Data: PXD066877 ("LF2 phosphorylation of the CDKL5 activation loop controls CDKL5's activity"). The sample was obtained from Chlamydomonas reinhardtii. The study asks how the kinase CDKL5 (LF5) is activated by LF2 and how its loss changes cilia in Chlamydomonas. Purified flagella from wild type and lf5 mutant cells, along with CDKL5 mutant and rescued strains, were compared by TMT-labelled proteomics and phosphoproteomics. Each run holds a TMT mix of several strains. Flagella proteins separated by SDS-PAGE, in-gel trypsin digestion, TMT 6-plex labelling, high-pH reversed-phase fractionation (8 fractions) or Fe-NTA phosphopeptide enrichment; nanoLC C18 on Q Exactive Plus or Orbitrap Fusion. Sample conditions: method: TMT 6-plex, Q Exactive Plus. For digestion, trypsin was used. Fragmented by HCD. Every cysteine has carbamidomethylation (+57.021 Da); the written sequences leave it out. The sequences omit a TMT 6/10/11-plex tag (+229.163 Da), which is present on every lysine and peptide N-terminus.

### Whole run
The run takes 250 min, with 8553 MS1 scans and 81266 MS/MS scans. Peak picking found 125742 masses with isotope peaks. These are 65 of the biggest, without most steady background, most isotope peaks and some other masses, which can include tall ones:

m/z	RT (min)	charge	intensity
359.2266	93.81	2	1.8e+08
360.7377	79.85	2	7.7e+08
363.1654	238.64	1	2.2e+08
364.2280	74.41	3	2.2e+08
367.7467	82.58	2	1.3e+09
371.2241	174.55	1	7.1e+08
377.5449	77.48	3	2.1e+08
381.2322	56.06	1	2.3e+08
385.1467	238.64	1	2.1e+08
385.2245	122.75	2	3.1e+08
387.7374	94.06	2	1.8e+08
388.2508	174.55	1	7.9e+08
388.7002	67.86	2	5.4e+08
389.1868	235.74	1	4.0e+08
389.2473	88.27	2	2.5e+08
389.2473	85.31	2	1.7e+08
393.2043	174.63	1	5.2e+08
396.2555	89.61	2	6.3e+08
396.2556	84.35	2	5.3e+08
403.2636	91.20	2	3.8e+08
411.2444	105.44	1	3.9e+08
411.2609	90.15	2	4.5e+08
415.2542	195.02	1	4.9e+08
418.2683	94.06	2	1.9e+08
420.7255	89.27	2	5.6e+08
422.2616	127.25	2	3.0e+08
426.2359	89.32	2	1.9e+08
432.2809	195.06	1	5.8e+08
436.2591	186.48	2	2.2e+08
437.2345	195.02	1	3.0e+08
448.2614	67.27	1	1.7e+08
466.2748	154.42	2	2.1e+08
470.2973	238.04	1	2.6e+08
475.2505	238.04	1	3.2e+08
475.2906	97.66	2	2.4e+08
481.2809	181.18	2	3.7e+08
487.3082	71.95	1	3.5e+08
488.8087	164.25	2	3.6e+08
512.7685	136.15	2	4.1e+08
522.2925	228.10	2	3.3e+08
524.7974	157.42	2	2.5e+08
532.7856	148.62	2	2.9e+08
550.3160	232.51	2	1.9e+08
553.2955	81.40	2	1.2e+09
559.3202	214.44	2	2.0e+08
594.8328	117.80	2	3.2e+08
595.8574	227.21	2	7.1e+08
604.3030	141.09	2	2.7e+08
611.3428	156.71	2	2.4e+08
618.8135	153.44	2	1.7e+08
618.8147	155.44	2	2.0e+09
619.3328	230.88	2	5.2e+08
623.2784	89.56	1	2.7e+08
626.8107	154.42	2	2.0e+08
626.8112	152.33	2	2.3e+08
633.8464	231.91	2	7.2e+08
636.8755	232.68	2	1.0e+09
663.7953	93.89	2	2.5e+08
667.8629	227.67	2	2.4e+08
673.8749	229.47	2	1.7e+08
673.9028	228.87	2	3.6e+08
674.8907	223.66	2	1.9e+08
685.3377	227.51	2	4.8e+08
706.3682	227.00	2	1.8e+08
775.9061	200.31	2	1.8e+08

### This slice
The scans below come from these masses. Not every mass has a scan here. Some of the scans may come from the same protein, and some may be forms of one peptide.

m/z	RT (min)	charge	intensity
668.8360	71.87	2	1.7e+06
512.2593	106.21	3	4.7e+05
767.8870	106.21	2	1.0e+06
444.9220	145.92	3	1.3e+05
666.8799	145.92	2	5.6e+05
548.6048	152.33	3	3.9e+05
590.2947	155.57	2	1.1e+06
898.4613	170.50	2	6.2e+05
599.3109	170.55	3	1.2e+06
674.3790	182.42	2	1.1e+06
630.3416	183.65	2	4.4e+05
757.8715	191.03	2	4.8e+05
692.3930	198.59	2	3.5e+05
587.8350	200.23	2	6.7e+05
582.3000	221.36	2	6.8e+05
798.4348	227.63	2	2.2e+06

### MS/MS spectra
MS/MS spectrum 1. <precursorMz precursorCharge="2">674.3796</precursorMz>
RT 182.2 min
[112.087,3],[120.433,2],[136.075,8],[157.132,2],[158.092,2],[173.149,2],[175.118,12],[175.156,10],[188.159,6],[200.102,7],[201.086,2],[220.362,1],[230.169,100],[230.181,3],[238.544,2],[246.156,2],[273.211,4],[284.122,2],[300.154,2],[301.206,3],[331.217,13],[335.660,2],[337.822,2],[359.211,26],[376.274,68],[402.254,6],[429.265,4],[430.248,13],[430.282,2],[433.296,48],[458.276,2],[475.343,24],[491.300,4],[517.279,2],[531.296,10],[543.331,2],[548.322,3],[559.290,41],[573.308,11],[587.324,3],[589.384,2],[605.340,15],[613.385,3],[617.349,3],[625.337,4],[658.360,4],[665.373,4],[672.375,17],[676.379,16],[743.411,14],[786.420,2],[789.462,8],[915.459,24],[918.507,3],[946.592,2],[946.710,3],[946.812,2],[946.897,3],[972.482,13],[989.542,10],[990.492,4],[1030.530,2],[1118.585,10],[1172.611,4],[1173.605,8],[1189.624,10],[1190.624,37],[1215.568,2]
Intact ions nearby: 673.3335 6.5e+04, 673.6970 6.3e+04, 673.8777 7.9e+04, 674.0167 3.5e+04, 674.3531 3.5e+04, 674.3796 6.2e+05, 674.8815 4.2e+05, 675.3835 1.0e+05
Peaks accounted for: internal AE 201.086 | intact tag 230.169 | a1 331.217 | b1 359.211 | y1 376.274 | a2 402.254 | b2 430.248 | y2 433.296 | a3 531.296 | y3 548.322 | b3 559.290 | y4 605.340 | precursor-H2O++ 665.373 | b4 672.375 | y5 676.379 | b5 743.411 | y6 789.462 | b7 915.459 | y7 918.507 | b8 972.482 | y8 989.542
Interpretation: EAELAGDGK (99%)

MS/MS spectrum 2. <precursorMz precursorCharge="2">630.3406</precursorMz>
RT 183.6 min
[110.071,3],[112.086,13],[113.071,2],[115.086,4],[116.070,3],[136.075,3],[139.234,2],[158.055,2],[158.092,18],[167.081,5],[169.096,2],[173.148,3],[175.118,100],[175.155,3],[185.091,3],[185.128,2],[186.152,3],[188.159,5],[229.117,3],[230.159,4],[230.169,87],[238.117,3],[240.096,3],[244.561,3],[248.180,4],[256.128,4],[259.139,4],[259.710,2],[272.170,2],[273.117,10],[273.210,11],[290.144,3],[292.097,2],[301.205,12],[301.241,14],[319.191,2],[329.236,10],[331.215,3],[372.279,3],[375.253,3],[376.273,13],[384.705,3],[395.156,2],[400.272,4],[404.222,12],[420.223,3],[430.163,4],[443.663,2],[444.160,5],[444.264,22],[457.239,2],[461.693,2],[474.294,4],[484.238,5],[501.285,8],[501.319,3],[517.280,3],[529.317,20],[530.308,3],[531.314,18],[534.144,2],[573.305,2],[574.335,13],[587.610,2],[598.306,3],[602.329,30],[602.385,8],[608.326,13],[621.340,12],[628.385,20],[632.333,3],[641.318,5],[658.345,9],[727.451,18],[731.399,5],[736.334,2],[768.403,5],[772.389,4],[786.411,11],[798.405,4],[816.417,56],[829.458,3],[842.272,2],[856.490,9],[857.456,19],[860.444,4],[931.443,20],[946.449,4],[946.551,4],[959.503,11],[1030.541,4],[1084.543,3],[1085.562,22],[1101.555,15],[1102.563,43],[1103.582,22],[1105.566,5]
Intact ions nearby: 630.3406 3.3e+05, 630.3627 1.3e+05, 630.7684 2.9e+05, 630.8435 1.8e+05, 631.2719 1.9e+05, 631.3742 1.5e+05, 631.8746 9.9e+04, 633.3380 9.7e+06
Peaks accounted for: imm R-NH3 112.086 | y1-NH3 158.092 | internal PS-H2O 167.081 | y1 175.118 | internal PS 185.091 | internal AL 185.128 | internal LD 229.117 | intact tag 230.169 | internal GTP-H2O 238.117 | internal GTP 256.128 | y2-NH3 273.117 | y2 290.144 | a1 301.241 | b1 329.236 | b2 444.264 | y4-NH3 457.239 | internal PSALD 484.238 | b3 501.285 | a4 574.335 | b4 602.329 | precursor-H2O++ 621.340 | y6-NH3 641.318 | y6 658.345 | b6-H2O 768.403 | b6 786.411 | y8-H2O 798.405 | y8 816.417 | a7 829.458 | b7 857.456 | y9 931.443 | b9 1085.562
Interpretation: VDGTPSALDR (85%)

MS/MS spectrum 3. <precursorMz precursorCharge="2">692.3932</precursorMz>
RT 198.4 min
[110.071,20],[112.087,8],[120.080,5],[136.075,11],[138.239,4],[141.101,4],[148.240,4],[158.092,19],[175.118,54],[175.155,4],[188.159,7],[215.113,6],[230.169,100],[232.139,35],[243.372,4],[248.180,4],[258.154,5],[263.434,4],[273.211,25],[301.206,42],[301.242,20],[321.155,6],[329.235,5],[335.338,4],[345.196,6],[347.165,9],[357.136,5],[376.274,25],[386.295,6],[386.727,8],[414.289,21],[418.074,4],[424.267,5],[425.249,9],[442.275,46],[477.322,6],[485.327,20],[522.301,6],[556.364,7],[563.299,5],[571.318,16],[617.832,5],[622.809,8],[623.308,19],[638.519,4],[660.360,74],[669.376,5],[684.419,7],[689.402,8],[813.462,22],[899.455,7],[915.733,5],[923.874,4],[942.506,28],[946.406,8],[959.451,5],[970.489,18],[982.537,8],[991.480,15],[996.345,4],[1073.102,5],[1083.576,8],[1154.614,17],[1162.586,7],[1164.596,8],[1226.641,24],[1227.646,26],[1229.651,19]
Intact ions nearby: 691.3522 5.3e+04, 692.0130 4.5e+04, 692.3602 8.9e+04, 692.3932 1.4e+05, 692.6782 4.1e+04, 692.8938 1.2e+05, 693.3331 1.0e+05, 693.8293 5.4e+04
Peaks accounted for: imm R-NH3 112.087 | y1-NH3 158.092 | y1 175.118 | y2-NH3 215.113 | intact tag 230.169 | y2 232.139 | a1 273.211 | b1 301.206 | a2 386.295 | b2 414.289 | y4-H2O 424.267 | y4-NH3 425.249 | y4 442.275 | b3 485.327 | b4 556.364 | y5 571.318 | b5 684.419 | b6 813.462 | y8 899.455 | b7 942.506 | y9 970.489 | y10 1083.576
Interpretation: AIAAQEEPLGR (99%)

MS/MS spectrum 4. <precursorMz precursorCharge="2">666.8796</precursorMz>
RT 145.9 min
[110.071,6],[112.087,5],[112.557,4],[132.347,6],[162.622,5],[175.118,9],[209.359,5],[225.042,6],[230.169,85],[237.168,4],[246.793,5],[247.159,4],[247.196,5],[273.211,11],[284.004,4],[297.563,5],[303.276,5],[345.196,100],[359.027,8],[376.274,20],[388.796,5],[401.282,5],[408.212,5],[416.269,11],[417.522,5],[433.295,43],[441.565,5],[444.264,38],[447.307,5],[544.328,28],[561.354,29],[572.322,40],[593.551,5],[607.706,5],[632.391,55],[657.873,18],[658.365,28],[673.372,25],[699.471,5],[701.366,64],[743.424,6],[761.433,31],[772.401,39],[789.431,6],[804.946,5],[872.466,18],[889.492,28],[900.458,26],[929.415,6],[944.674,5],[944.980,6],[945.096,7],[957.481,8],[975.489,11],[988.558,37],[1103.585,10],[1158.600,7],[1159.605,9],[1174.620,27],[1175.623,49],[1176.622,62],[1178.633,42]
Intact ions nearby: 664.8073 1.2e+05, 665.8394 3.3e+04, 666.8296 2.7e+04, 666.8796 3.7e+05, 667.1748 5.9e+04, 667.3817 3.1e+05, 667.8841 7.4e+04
Peaks accounted for: intact tag 230.169 | b1 345.196 | y1 376.274 | a2 416.269 | y2 433.295 | b2 444.264 | a3 544.328 | y3 561.354 | b3 572.322 | y4 632.391 | precursor-H2O++ 657.873 | precursor-NH3++ 658.365 | a4 673.372 | b4 701.366 | y5-H2O 743.424 | y5 761.433 | b5 772.401 | y6-NH3 872.466 | y6 889.492 | b6 900.458 | b7 957.481 | y7 988.558
Interpretation: DVQEAQGK (99%)

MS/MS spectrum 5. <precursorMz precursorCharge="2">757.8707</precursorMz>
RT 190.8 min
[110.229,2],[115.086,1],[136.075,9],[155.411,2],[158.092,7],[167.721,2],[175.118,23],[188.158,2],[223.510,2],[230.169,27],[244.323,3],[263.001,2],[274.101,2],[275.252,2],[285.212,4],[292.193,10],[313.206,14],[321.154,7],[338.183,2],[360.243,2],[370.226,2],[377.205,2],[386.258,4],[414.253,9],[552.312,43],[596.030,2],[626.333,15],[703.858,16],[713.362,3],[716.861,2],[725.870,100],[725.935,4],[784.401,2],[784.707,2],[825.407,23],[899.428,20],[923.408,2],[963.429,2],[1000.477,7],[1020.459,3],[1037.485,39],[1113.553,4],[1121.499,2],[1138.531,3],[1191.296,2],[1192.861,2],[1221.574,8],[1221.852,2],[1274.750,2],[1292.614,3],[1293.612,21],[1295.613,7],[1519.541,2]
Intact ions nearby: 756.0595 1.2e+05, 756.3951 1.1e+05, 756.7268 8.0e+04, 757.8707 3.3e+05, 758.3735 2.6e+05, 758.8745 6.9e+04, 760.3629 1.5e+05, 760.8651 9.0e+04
Peaks accounted for: imm Y 136.075 | y1-NH3 158.092 | y1 175.118 | intact tag 230.169 | internal DSA 274.101 | y2-NH3 321.154 | y2 338.183 | b1 377.205 | b2-CH4SO 414.253 | y4 552.312 | b4-CH4SO 626.333 | b5-CH4SO 713.362 | precursor-CH4SO++ 725.870 | b6-CH4SO 784.401 | y7 825.407 | b7-CH4SO 899.428 | y8-NH3 923.408 | b7 963.429 | b8-CH4SO 1000.477 | y9-NH3 1020.459 | y9 1037.485 | b9-CH4SO 1113.553 | y10-NH3 1121.499 | y10 1138.531
Interpretation: M[+15.9949]TPDSADTLYR (80%)

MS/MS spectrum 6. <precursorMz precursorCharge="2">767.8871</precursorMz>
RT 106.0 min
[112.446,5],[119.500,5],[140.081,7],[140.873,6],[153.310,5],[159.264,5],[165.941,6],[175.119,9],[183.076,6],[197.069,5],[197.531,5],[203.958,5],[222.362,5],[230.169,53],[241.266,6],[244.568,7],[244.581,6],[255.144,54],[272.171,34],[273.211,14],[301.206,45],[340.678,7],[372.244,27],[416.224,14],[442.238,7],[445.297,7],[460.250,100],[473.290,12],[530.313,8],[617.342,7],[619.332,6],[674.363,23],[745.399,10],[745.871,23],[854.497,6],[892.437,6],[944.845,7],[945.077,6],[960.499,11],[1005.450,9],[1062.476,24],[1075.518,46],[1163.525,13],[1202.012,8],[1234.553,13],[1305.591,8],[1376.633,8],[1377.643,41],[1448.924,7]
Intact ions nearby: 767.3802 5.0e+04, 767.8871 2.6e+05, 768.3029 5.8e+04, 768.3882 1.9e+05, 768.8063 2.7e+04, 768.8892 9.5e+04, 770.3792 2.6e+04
Peaks accounted for: y1 175.119 | intact tag 230.169 | y2-NH3 255.144 | y2 272.171 | a1 273.211 | b1 301.206 | b2 372.244 | y4-H2O 442.238 | a3 445.297 | y4 460.250 | b3 473.290 | b4 530.313 | b5 617.342 | b6 674.363 | b7 745.399 | b10 960.499 | y11 1005.450 | y12 1062.476 | b11 1075.518 | y13 1163.525 | y14 1234.553
Interpretation: AATGSGAGSADSTPR (99%)

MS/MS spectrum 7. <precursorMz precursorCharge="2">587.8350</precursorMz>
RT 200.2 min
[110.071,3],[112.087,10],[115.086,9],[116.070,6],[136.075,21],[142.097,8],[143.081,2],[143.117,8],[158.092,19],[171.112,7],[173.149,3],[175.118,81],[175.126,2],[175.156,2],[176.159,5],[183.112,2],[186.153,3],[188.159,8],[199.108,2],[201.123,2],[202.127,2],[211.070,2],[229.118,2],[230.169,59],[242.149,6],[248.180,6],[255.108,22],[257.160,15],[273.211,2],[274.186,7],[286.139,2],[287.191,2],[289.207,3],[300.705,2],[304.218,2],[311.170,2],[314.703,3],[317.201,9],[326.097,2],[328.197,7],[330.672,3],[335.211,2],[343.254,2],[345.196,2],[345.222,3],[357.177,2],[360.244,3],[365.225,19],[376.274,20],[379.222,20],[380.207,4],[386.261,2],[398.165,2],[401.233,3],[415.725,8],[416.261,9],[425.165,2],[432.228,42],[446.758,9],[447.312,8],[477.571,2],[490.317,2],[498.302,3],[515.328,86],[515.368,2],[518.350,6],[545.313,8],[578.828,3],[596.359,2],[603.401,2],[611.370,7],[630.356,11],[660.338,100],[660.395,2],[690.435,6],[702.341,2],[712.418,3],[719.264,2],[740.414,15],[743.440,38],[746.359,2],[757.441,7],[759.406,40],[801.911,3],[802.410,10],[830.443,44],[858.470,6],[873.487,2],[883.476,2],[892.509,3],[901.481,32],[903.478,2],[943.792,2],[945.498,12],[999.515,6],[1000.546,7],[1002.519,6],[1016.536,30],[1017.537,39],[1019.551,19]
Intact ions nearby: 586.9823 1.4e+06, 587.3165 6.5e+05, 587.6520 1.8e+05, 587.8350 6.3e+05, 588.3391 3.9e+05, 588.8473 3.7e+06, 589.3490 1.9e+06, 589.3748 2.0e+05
Peaks accounted for: imm R-NH3 112.087 | internal AA-CO 115.086 | internal AA 143.081 | internal VA-CO 143.117 | y1-NH3 158.092 | internal VA 171.112 | y1 175.118 | internal DI-CO 201.123 | internal DI 229.118 | intact tag 230.169 | internal VAA 242.149 | y2-NH3 257.160 | y2 274.186 | internal DVA 286.139 | a1 289.207 | b1 317.201 | y3-NH3 328.197 | y3 345.222 | internal DVAA 357.177 | y4 416.261 | b2 432.228 | y5-NH3 498.302 | y5 515.328 | b3 545.313 | precursor-H2O++ 578.828 | y6 630.356 | b4 660.338 | y7 743.440 | b5 759.406 | b6 830.443 | y8 858.470 | a7 873.487 | b7-H2O 883.476 | b7 901.481 | b8 1000.546
Interpretation: SDIDVAAVR (99%)

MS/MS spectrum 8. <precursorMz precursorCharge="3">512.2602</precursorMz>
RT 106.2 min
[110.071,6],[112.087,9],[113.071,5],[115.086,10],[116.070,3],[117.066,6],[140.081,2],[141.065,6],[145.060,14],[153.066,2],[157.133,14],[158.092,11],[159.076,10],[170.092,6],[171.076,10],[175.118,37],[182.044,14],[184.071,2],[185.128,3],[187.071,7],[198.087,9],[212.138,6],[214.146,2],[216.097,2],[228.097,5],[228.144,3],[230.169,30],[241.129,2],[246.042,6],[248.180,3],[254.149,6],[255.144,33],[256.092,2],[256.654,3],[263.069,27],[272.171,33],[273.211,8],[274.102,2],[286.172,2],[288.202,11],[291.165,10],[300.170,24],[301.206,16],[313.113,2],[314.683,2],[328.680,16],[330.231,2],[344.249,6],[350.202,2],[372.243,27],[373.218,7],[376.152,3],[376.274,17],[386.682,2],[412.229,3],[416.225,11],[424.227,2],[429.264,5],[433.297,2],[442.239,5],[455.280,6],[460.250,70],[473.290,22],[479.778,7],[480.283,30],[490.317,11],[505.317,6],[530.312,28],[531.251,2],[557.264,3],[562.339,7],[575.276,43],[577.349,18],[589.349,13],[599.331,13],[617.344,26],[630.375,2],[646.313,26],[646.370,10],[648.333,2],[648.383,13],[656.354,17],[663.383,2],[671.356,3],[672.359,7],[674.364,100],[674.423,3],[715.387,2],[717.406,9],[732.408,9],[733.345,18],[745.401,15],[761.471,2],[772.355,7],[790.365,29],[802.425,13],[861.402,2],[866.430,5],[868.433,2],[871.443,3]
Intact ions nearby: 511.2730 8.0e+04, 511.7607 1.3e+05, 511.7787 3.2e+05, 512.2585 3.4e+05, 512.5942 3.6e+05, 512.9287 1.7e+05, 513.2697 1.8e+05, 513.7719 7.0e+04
Same neutral mass as scan 6, at another charge and at about the same time. Shared peaks include that scan's b3, b4, b5, b6, b7, y1, y2 and y4.
Peaks accounted for: imm R-NH3 112.087 | internal GS-CO 117.066 | internal TG-H2O 141.065 | internal GS 145.060 | y1-NH3 158.092 | internal TG 159.076 | y1 175.118 | internal AD 187.071 | internal SGA-H2O 198.087 | internal SGA 216.097 | intact tag 230.169 | y2-NH3 255.144 | internal SAD-H2O 256.092 | y2 272.171 | a1 273.211 | internal SAD 274.102 | b1 301.206 | a2 344.249 | b2 372.243 | y3 373.218 | y8-H2O++ 386.682 | y4-H2O 442.239 | b3-H2O 455.280 | y4 460.250 | b3 473.290 | b4 530.312 | y5-H2O 557.264 | y5 575.276 | a5 589.349 | b5-H2O 599.331 | b5 617.344 | y6 646.313 | a6 646.370 | b6-H2O 656.354 | b6 674.364 | a7 717.406 | y7 733.345 | b7 745.401 | y8-H2O 772.355 | y8 790.365 | b8 802.425 | y9 861.402 | b9-H2O 871.443
Interpretation: AATGSGAGSADSTPR (99%)

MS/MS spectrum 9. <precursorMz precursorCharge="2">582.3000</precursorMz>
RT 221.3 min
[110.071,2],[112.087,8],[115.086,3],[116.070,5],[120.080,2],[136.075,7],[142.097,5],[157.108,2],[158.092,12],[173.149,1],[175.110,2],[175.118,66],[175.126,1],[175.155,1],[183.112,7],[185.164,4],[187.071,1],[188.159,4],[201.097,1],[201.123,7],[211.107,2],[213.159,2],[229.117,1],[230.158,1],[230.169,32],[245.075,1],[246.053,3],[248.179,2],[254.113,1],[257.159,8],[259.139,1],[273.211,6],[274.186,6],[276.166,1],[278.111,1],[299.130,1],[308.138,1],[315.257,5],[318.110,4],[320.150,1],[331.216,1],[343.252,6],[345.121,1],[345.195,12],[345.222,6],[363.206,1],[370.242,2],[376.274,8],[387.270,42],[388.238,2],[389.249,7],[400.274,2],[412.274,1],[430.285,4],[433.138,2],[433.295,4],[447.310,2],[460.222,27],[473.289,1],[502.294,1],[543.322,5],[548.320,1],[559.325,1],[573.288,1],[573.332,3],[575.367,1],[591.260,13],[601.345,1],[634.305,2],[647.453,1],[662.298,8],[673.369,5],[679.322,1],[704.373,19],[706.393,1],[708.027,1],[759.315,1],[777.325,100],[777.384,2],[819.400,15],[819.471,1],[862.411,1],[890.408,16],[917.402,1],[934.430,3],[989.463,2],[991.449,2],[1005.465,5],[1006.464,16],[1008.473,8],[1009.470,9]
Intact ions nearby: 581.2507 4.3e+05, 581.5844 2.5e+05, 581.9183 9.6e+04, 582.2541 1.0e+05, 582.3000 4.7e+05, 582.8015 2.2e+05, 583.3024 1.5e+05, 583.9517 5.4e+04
Peaks accounted for: imm R-NH3 112.087 | y1-H2O 157.108 | y1-NH3 158.092 | y1 175.118 | internal IV-CO 185.164 | internal AD 187.071 | internal DI-CO 201.123 | internal IV 213.159 | internal DI 229.117 | intact tag 230.169 | y2-NH3 257.159 | y2 274.186 | internal DMA 318.110 | b1 345.195 | y3-NH3 370.242 | y3 387.270 | internal DMAD 433.138 | b2 460.222 | y4 502.294 | precursor-H2O++ 573.288 | y5 573.332 | b3 591.260 | a4 634.305 | b4 662.298 | y6 704.373 | b5-H2O 759.315 | b5 777.325 | y7 819.400 | a6 862.411 | b6 890.408
Interpretation: DDMADIVR (99%)

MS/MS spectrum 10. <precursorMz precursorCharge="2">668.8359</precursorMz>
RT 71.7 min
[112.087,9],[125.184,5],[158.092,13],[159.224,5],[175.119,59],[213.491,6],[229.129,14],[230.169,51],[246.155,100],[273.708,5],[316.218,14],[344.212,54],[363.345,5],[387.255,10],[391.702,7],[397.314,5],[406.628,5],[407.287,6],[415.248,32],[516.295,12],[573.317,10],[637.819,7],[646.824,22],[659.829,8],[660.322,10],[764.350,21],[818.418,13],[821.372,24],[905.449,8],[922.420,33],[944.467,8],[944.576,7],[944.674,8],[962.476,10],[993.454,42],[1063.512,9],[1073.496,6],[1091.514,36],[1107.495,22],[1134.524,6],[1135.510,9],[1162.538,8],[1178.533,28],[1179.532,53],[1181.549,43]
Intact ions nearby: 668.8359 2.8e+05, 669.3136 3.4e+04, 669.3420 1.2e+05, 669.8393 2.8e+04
Peaks accounted for: imm R-NH3 112.087 | y1-NH3 158.092 | y1 175.119 | y2-NH3 229.129 | intact tag 230.169 | y2 246.155 | a1 316.218 | b1 344.212 | a2 387.255 | b2 415.248 | b3 516.295 | b4 573.317 | precursor-H2O++ 659.829 | precursor-NH3++ 660.322 | y8 764.350 | b7 818.418 | y9 821.372 | b8 905.449 | y10 922.420 | b9-H2O 944.467 | b9 962.476 | y11 993.454 | a10 1063.512 | b10-H2O 1073.496 | b10 1091.514
Interpretation: NATGSGTSGEAR (99%)

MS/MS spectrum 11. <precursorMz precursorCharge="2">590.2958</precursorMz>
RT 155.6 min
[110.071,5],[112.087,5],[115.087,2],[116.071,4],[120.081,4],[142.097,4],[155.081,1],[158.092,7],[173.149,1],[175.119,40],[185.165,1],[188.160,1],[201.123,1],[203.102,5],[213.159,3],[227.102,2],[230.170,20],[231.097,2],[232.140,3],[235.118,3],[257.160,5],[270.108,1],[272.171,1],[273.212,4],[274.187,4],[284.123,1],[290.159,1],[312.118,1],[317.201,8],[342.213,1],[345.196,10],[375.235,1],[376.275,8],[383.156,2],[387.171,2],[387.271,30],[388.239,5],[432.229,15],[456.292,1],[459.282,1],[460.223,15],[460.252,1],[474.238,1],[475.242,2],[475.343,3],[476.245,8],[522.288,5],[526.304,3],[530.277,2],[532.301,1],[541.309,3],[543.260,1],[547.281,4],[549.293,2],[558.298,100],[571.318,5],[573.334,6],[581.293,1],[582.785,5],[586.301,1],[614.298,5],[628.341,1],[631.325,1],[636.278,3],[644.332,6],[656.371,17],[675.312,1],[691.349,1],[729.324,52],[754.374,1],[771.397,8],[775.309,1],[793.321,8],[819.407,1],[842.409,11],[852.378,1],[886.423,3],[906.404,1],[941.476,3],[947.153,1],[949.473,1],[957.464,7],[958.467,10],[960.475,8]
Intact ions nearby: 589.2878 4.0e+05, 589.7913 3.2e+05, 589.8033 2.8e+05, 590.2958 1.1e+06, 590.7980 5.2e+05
Against scan 9, the neutral mass is about 15.99 Da heavier. Shared peaks include that scan's b1, b2, y1, y2, y3 and y5. Shifted by that mass: scan 9's b5 to 793.321, b6 to 906.404.
Peaks accounted for: imm R-NH3 112.087 | y1-NH3 158.092 | y1 175.119 | intact tag 230.170 | y2-NH3 257.160 | y2 274.187 | a1 317.201 | b1 345.196 | y3 387.271 | a2 432.229 | b2 460.223 | b3-CH4SO 543.260 | precursor-CH4SO++ 558.298 | y5 573.334 | precursor-H2O++ 581.293 | b4-CH4SO 614.298 | y6-CH4SO 656.371 | b5-CH4SO 729.324 | y7-CH4SO 771.397 | b5-H2O 775.309 | b5 793.321 | b6-CH4SO 842.409 | b6 906.404 | b7-CH4SO 941.476
Interpretation: DDM[+15.9949]ADIVR (98%)

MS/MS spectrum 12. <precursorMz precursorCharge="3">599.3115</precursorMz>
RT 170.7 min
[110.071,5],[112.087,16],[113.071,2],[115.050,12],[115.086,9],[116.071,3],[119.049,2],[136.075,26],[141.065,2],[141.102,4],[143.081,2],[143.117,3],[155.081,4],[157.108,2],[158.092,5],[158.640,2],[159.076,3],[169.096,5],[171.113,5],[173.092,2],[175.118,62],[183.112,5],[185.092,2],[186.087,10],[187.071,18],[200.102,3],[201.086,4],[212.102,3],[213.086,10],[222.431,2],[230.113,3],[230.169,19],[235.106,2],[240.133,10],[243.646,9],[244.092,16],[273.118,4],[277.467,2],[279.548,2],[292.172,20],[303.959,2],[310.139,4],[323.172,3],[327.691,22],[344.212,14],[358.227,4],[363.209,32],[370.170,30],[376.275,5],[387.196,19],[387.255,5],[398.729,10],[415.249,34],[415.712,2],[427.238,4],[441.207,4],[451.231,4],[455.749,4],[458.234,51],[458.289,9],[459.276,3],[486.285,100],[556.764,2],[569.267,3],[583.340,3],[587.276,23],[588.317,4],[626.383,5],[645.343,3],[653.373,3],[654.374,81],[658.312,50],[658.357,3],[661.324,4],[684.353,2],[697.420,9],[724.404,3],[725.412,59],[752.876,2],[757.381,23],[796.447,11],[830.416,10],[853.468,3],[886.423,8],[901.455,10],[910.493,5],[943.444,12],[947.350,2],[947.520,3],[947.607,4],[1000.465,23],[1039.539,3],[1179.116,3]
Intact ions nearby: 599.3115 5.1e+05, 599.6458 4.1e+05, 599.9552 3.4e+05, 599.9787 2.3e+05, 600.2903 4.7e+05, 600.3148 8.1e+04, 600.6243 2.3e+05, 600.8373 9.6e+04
Peaks accounted for: imm R-NH3 112.087 | internal GG 115.050 | internal AA-CO 115.086 | internal AP-CO 141.102 | internal AA 143.081 | internal VA-CO 143.117 | y1-H2O 157.108 | y1-NH3 158.092 | internal GE-CO 159.076 | internal AP 169.096 | internal VA 171.113 | internal AE-CO 173.092 | y1 175.118 | internal PD-CO 185.092 | internal AGG 186.087 | internal GE 187.071 | internal AAG 200.102 | internal AE 201.086 | internal PD 213.086 | intact tag 230.169 | internal AAP 240.133 | internal GGE 244.092 | y2-NH3 273.118 | b1 344.212 | y3-NH3 370.170 | y3 387.196 | a2 387.255 | b2 415.249 | y4-NH3 441.207 | y4 458.234 | a3 458.289 | b3 486.285 | y5-H2O 569.267 | b4 583.340 | y5 587.276 | a5 626.383 | b5 654.374 | y6 658.312 | a6 697.420 | b6 725.412 | y7 757.381 | b7 796.447 | b8 853.468 | y8 886.423 | b9 910.493 | y9 943.444 | y10 1000.465 | b10 1039.539
Interpretation: NAAPAAAGGEVAEAPDR (99%)

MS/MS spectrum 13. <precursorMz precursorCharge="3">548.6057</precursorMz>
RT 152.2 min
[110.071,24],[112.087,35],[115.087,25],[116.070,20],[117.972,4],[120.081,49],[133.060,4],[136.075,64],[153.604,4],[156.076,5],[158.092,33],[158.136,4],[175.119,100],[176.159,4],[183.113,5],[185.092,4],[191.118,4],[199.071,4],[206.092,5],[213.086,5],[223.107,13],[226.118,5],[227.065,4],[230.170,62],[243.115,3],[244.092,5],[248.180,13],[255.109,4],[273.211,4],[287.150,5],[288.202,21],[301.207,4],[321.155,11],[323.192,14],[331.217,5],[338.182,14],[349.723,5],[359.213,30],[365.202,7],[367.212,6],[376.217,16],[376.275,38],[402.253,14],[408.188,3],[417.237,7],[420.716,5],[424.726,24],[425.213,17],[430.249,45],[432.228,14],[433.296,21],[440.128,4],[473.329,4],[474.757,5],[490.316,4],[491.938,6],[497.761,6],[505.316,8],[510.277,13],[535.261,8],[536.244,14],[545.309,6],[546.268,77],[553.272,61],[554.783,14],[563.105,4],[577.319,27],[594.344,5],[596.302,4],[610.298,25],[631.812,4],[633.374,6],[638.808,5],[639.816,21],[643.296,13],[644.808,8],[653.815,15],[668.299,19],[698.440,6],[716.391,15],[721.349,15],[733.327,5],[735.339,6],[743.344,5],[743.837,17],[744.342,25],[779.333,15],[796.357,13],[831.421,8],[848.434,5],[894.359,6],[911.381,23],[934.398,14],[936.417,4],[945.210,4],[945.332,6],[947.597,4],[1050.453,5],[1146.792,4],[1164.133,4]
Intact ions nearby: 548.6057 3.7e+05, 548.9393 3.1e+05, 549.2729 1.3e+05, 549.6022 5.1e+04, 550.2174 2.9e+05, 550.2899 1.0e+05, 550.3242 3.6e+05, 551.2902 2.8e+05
Peaks accounted for: imm R-NH3 112.087 | imm F 120.081 | imm Y 136.075 | y1-NH3 158.092 | y1 175.119 | intact tag 230.170 | internal DQ 244.092 | y2-NH3 321.155 | a1 331.217 | y2 338.182 | b1 359.213 | b4++ 367.212 | a2 402.253 | y3-NH3 408.188 | b5++ 424.726 | y3 425.213 | b2 430.249 | y4-H2O 535.261 | y4-NH3 536.244 | b7++ 546.268 | y4 553.272 | b3 577.319 | b8++ 610.298 | y10++ 643.296 | b9-H2O++ 644.808 | b9++ 653.815 | y5 668.299 | b4-NH3 716.391 | b10++ 735.339 | y6-NH3 779.333 | y6 796.357 | b5-NH3 831.421 | y7-NH3 894.359 | y7 911.381 | y8-NH3 1050.453
Interpretation: EAFRDQDQSYR (99%)

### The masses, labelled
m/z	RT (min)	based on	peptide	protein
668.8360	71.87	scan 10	NATGSGTSGEAR	Cyclic nucleotide-binding domain-containing protein (A0A2K3DLJ1)
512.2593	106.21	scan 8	AATGSGAGSADSTPR	Cyclic nucleotide-binding domain-containing protein (A0A2K3DLJ1)
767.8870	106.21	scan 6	AATGSGAGSADSTPR	Cyclic nucleotide-binding domain-containing protein (A0A2K3DLJ1)
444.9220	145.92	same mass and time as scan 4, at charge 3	DVQEAQGK	glutamate-5-semialdehyde dehydrogenase (A0A2K3DVH9)
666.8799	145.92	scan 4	DVQEAQGK	glutamate-5-semialdehyde dehydrogenase (A0A2K3DVH9)
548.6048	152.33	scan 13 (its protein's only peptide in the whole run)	EAFRDQDQSYR	AP-1 complex subunit gamma (A0A2K3CVC5) (rests on one peptide)
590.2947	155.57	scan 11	DDM[+15.9949]ADIVR	Cyclic nucleotide-binding domain-containing protein (A0A2K3DLJ1)
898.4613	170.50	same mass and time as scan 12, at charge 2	NAAPAAAGGEVAEAPDR	Cyclic nucleotide-binding domain-containing protein (A0A2K3DLJ1)
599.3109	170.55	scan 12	NAAPAAAGGEVAEAPDR	Cyclic nucleotide-binding domain-containing protein (A0A2K3DLJ1)
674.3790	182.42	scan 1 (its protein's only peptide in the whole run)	EAELAGDGK	PURA (rests on one peptide)
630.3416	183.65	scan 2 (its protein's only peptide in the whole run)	VDGTPSALDR	THB3 (rests on one peptide)
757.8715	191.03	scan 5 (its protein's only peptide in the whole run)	M[+15.9949]TPDSADTLYR (uncertain)	START domain-containing protein (A8IBG7), if the peptide is right (rests on one peptide)
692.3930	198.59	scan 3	AIAAQEEPLGR	glutamate-5-semialdehyde dehydrogenase (A0A2K3DVH9)
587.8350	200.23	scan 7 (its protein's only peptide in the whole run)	SDIDVAAVR	Nas2 N-terminal domain-containing protein (A0A2K3DUP6) (rests on one peptide)
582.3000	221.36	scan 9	DDMADIVR	Cyclic nucleotide-binding domain-containing protein (A0A2K3DLJ1)
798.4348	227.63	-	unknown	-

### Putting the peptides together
- Scans 3 and 4: 2 peptides of glutamate-5-semialdehyde dehydrogenase (CHLRE_03g146527v5, A0A2K3DVH9). These scans cover residues 260-267 and 292-302 of its 664 residues.
- Scans 6, 8, 9, 10, 11 and 12: 4 peptides of Cyclic nucleotide-binding domain-containing protein (CHLRE_07g354650v5, A0A2K3DLJ1). These scans cover residues 337-344, 637-651, 772-783 and 3339-3355 of its 3624 residues.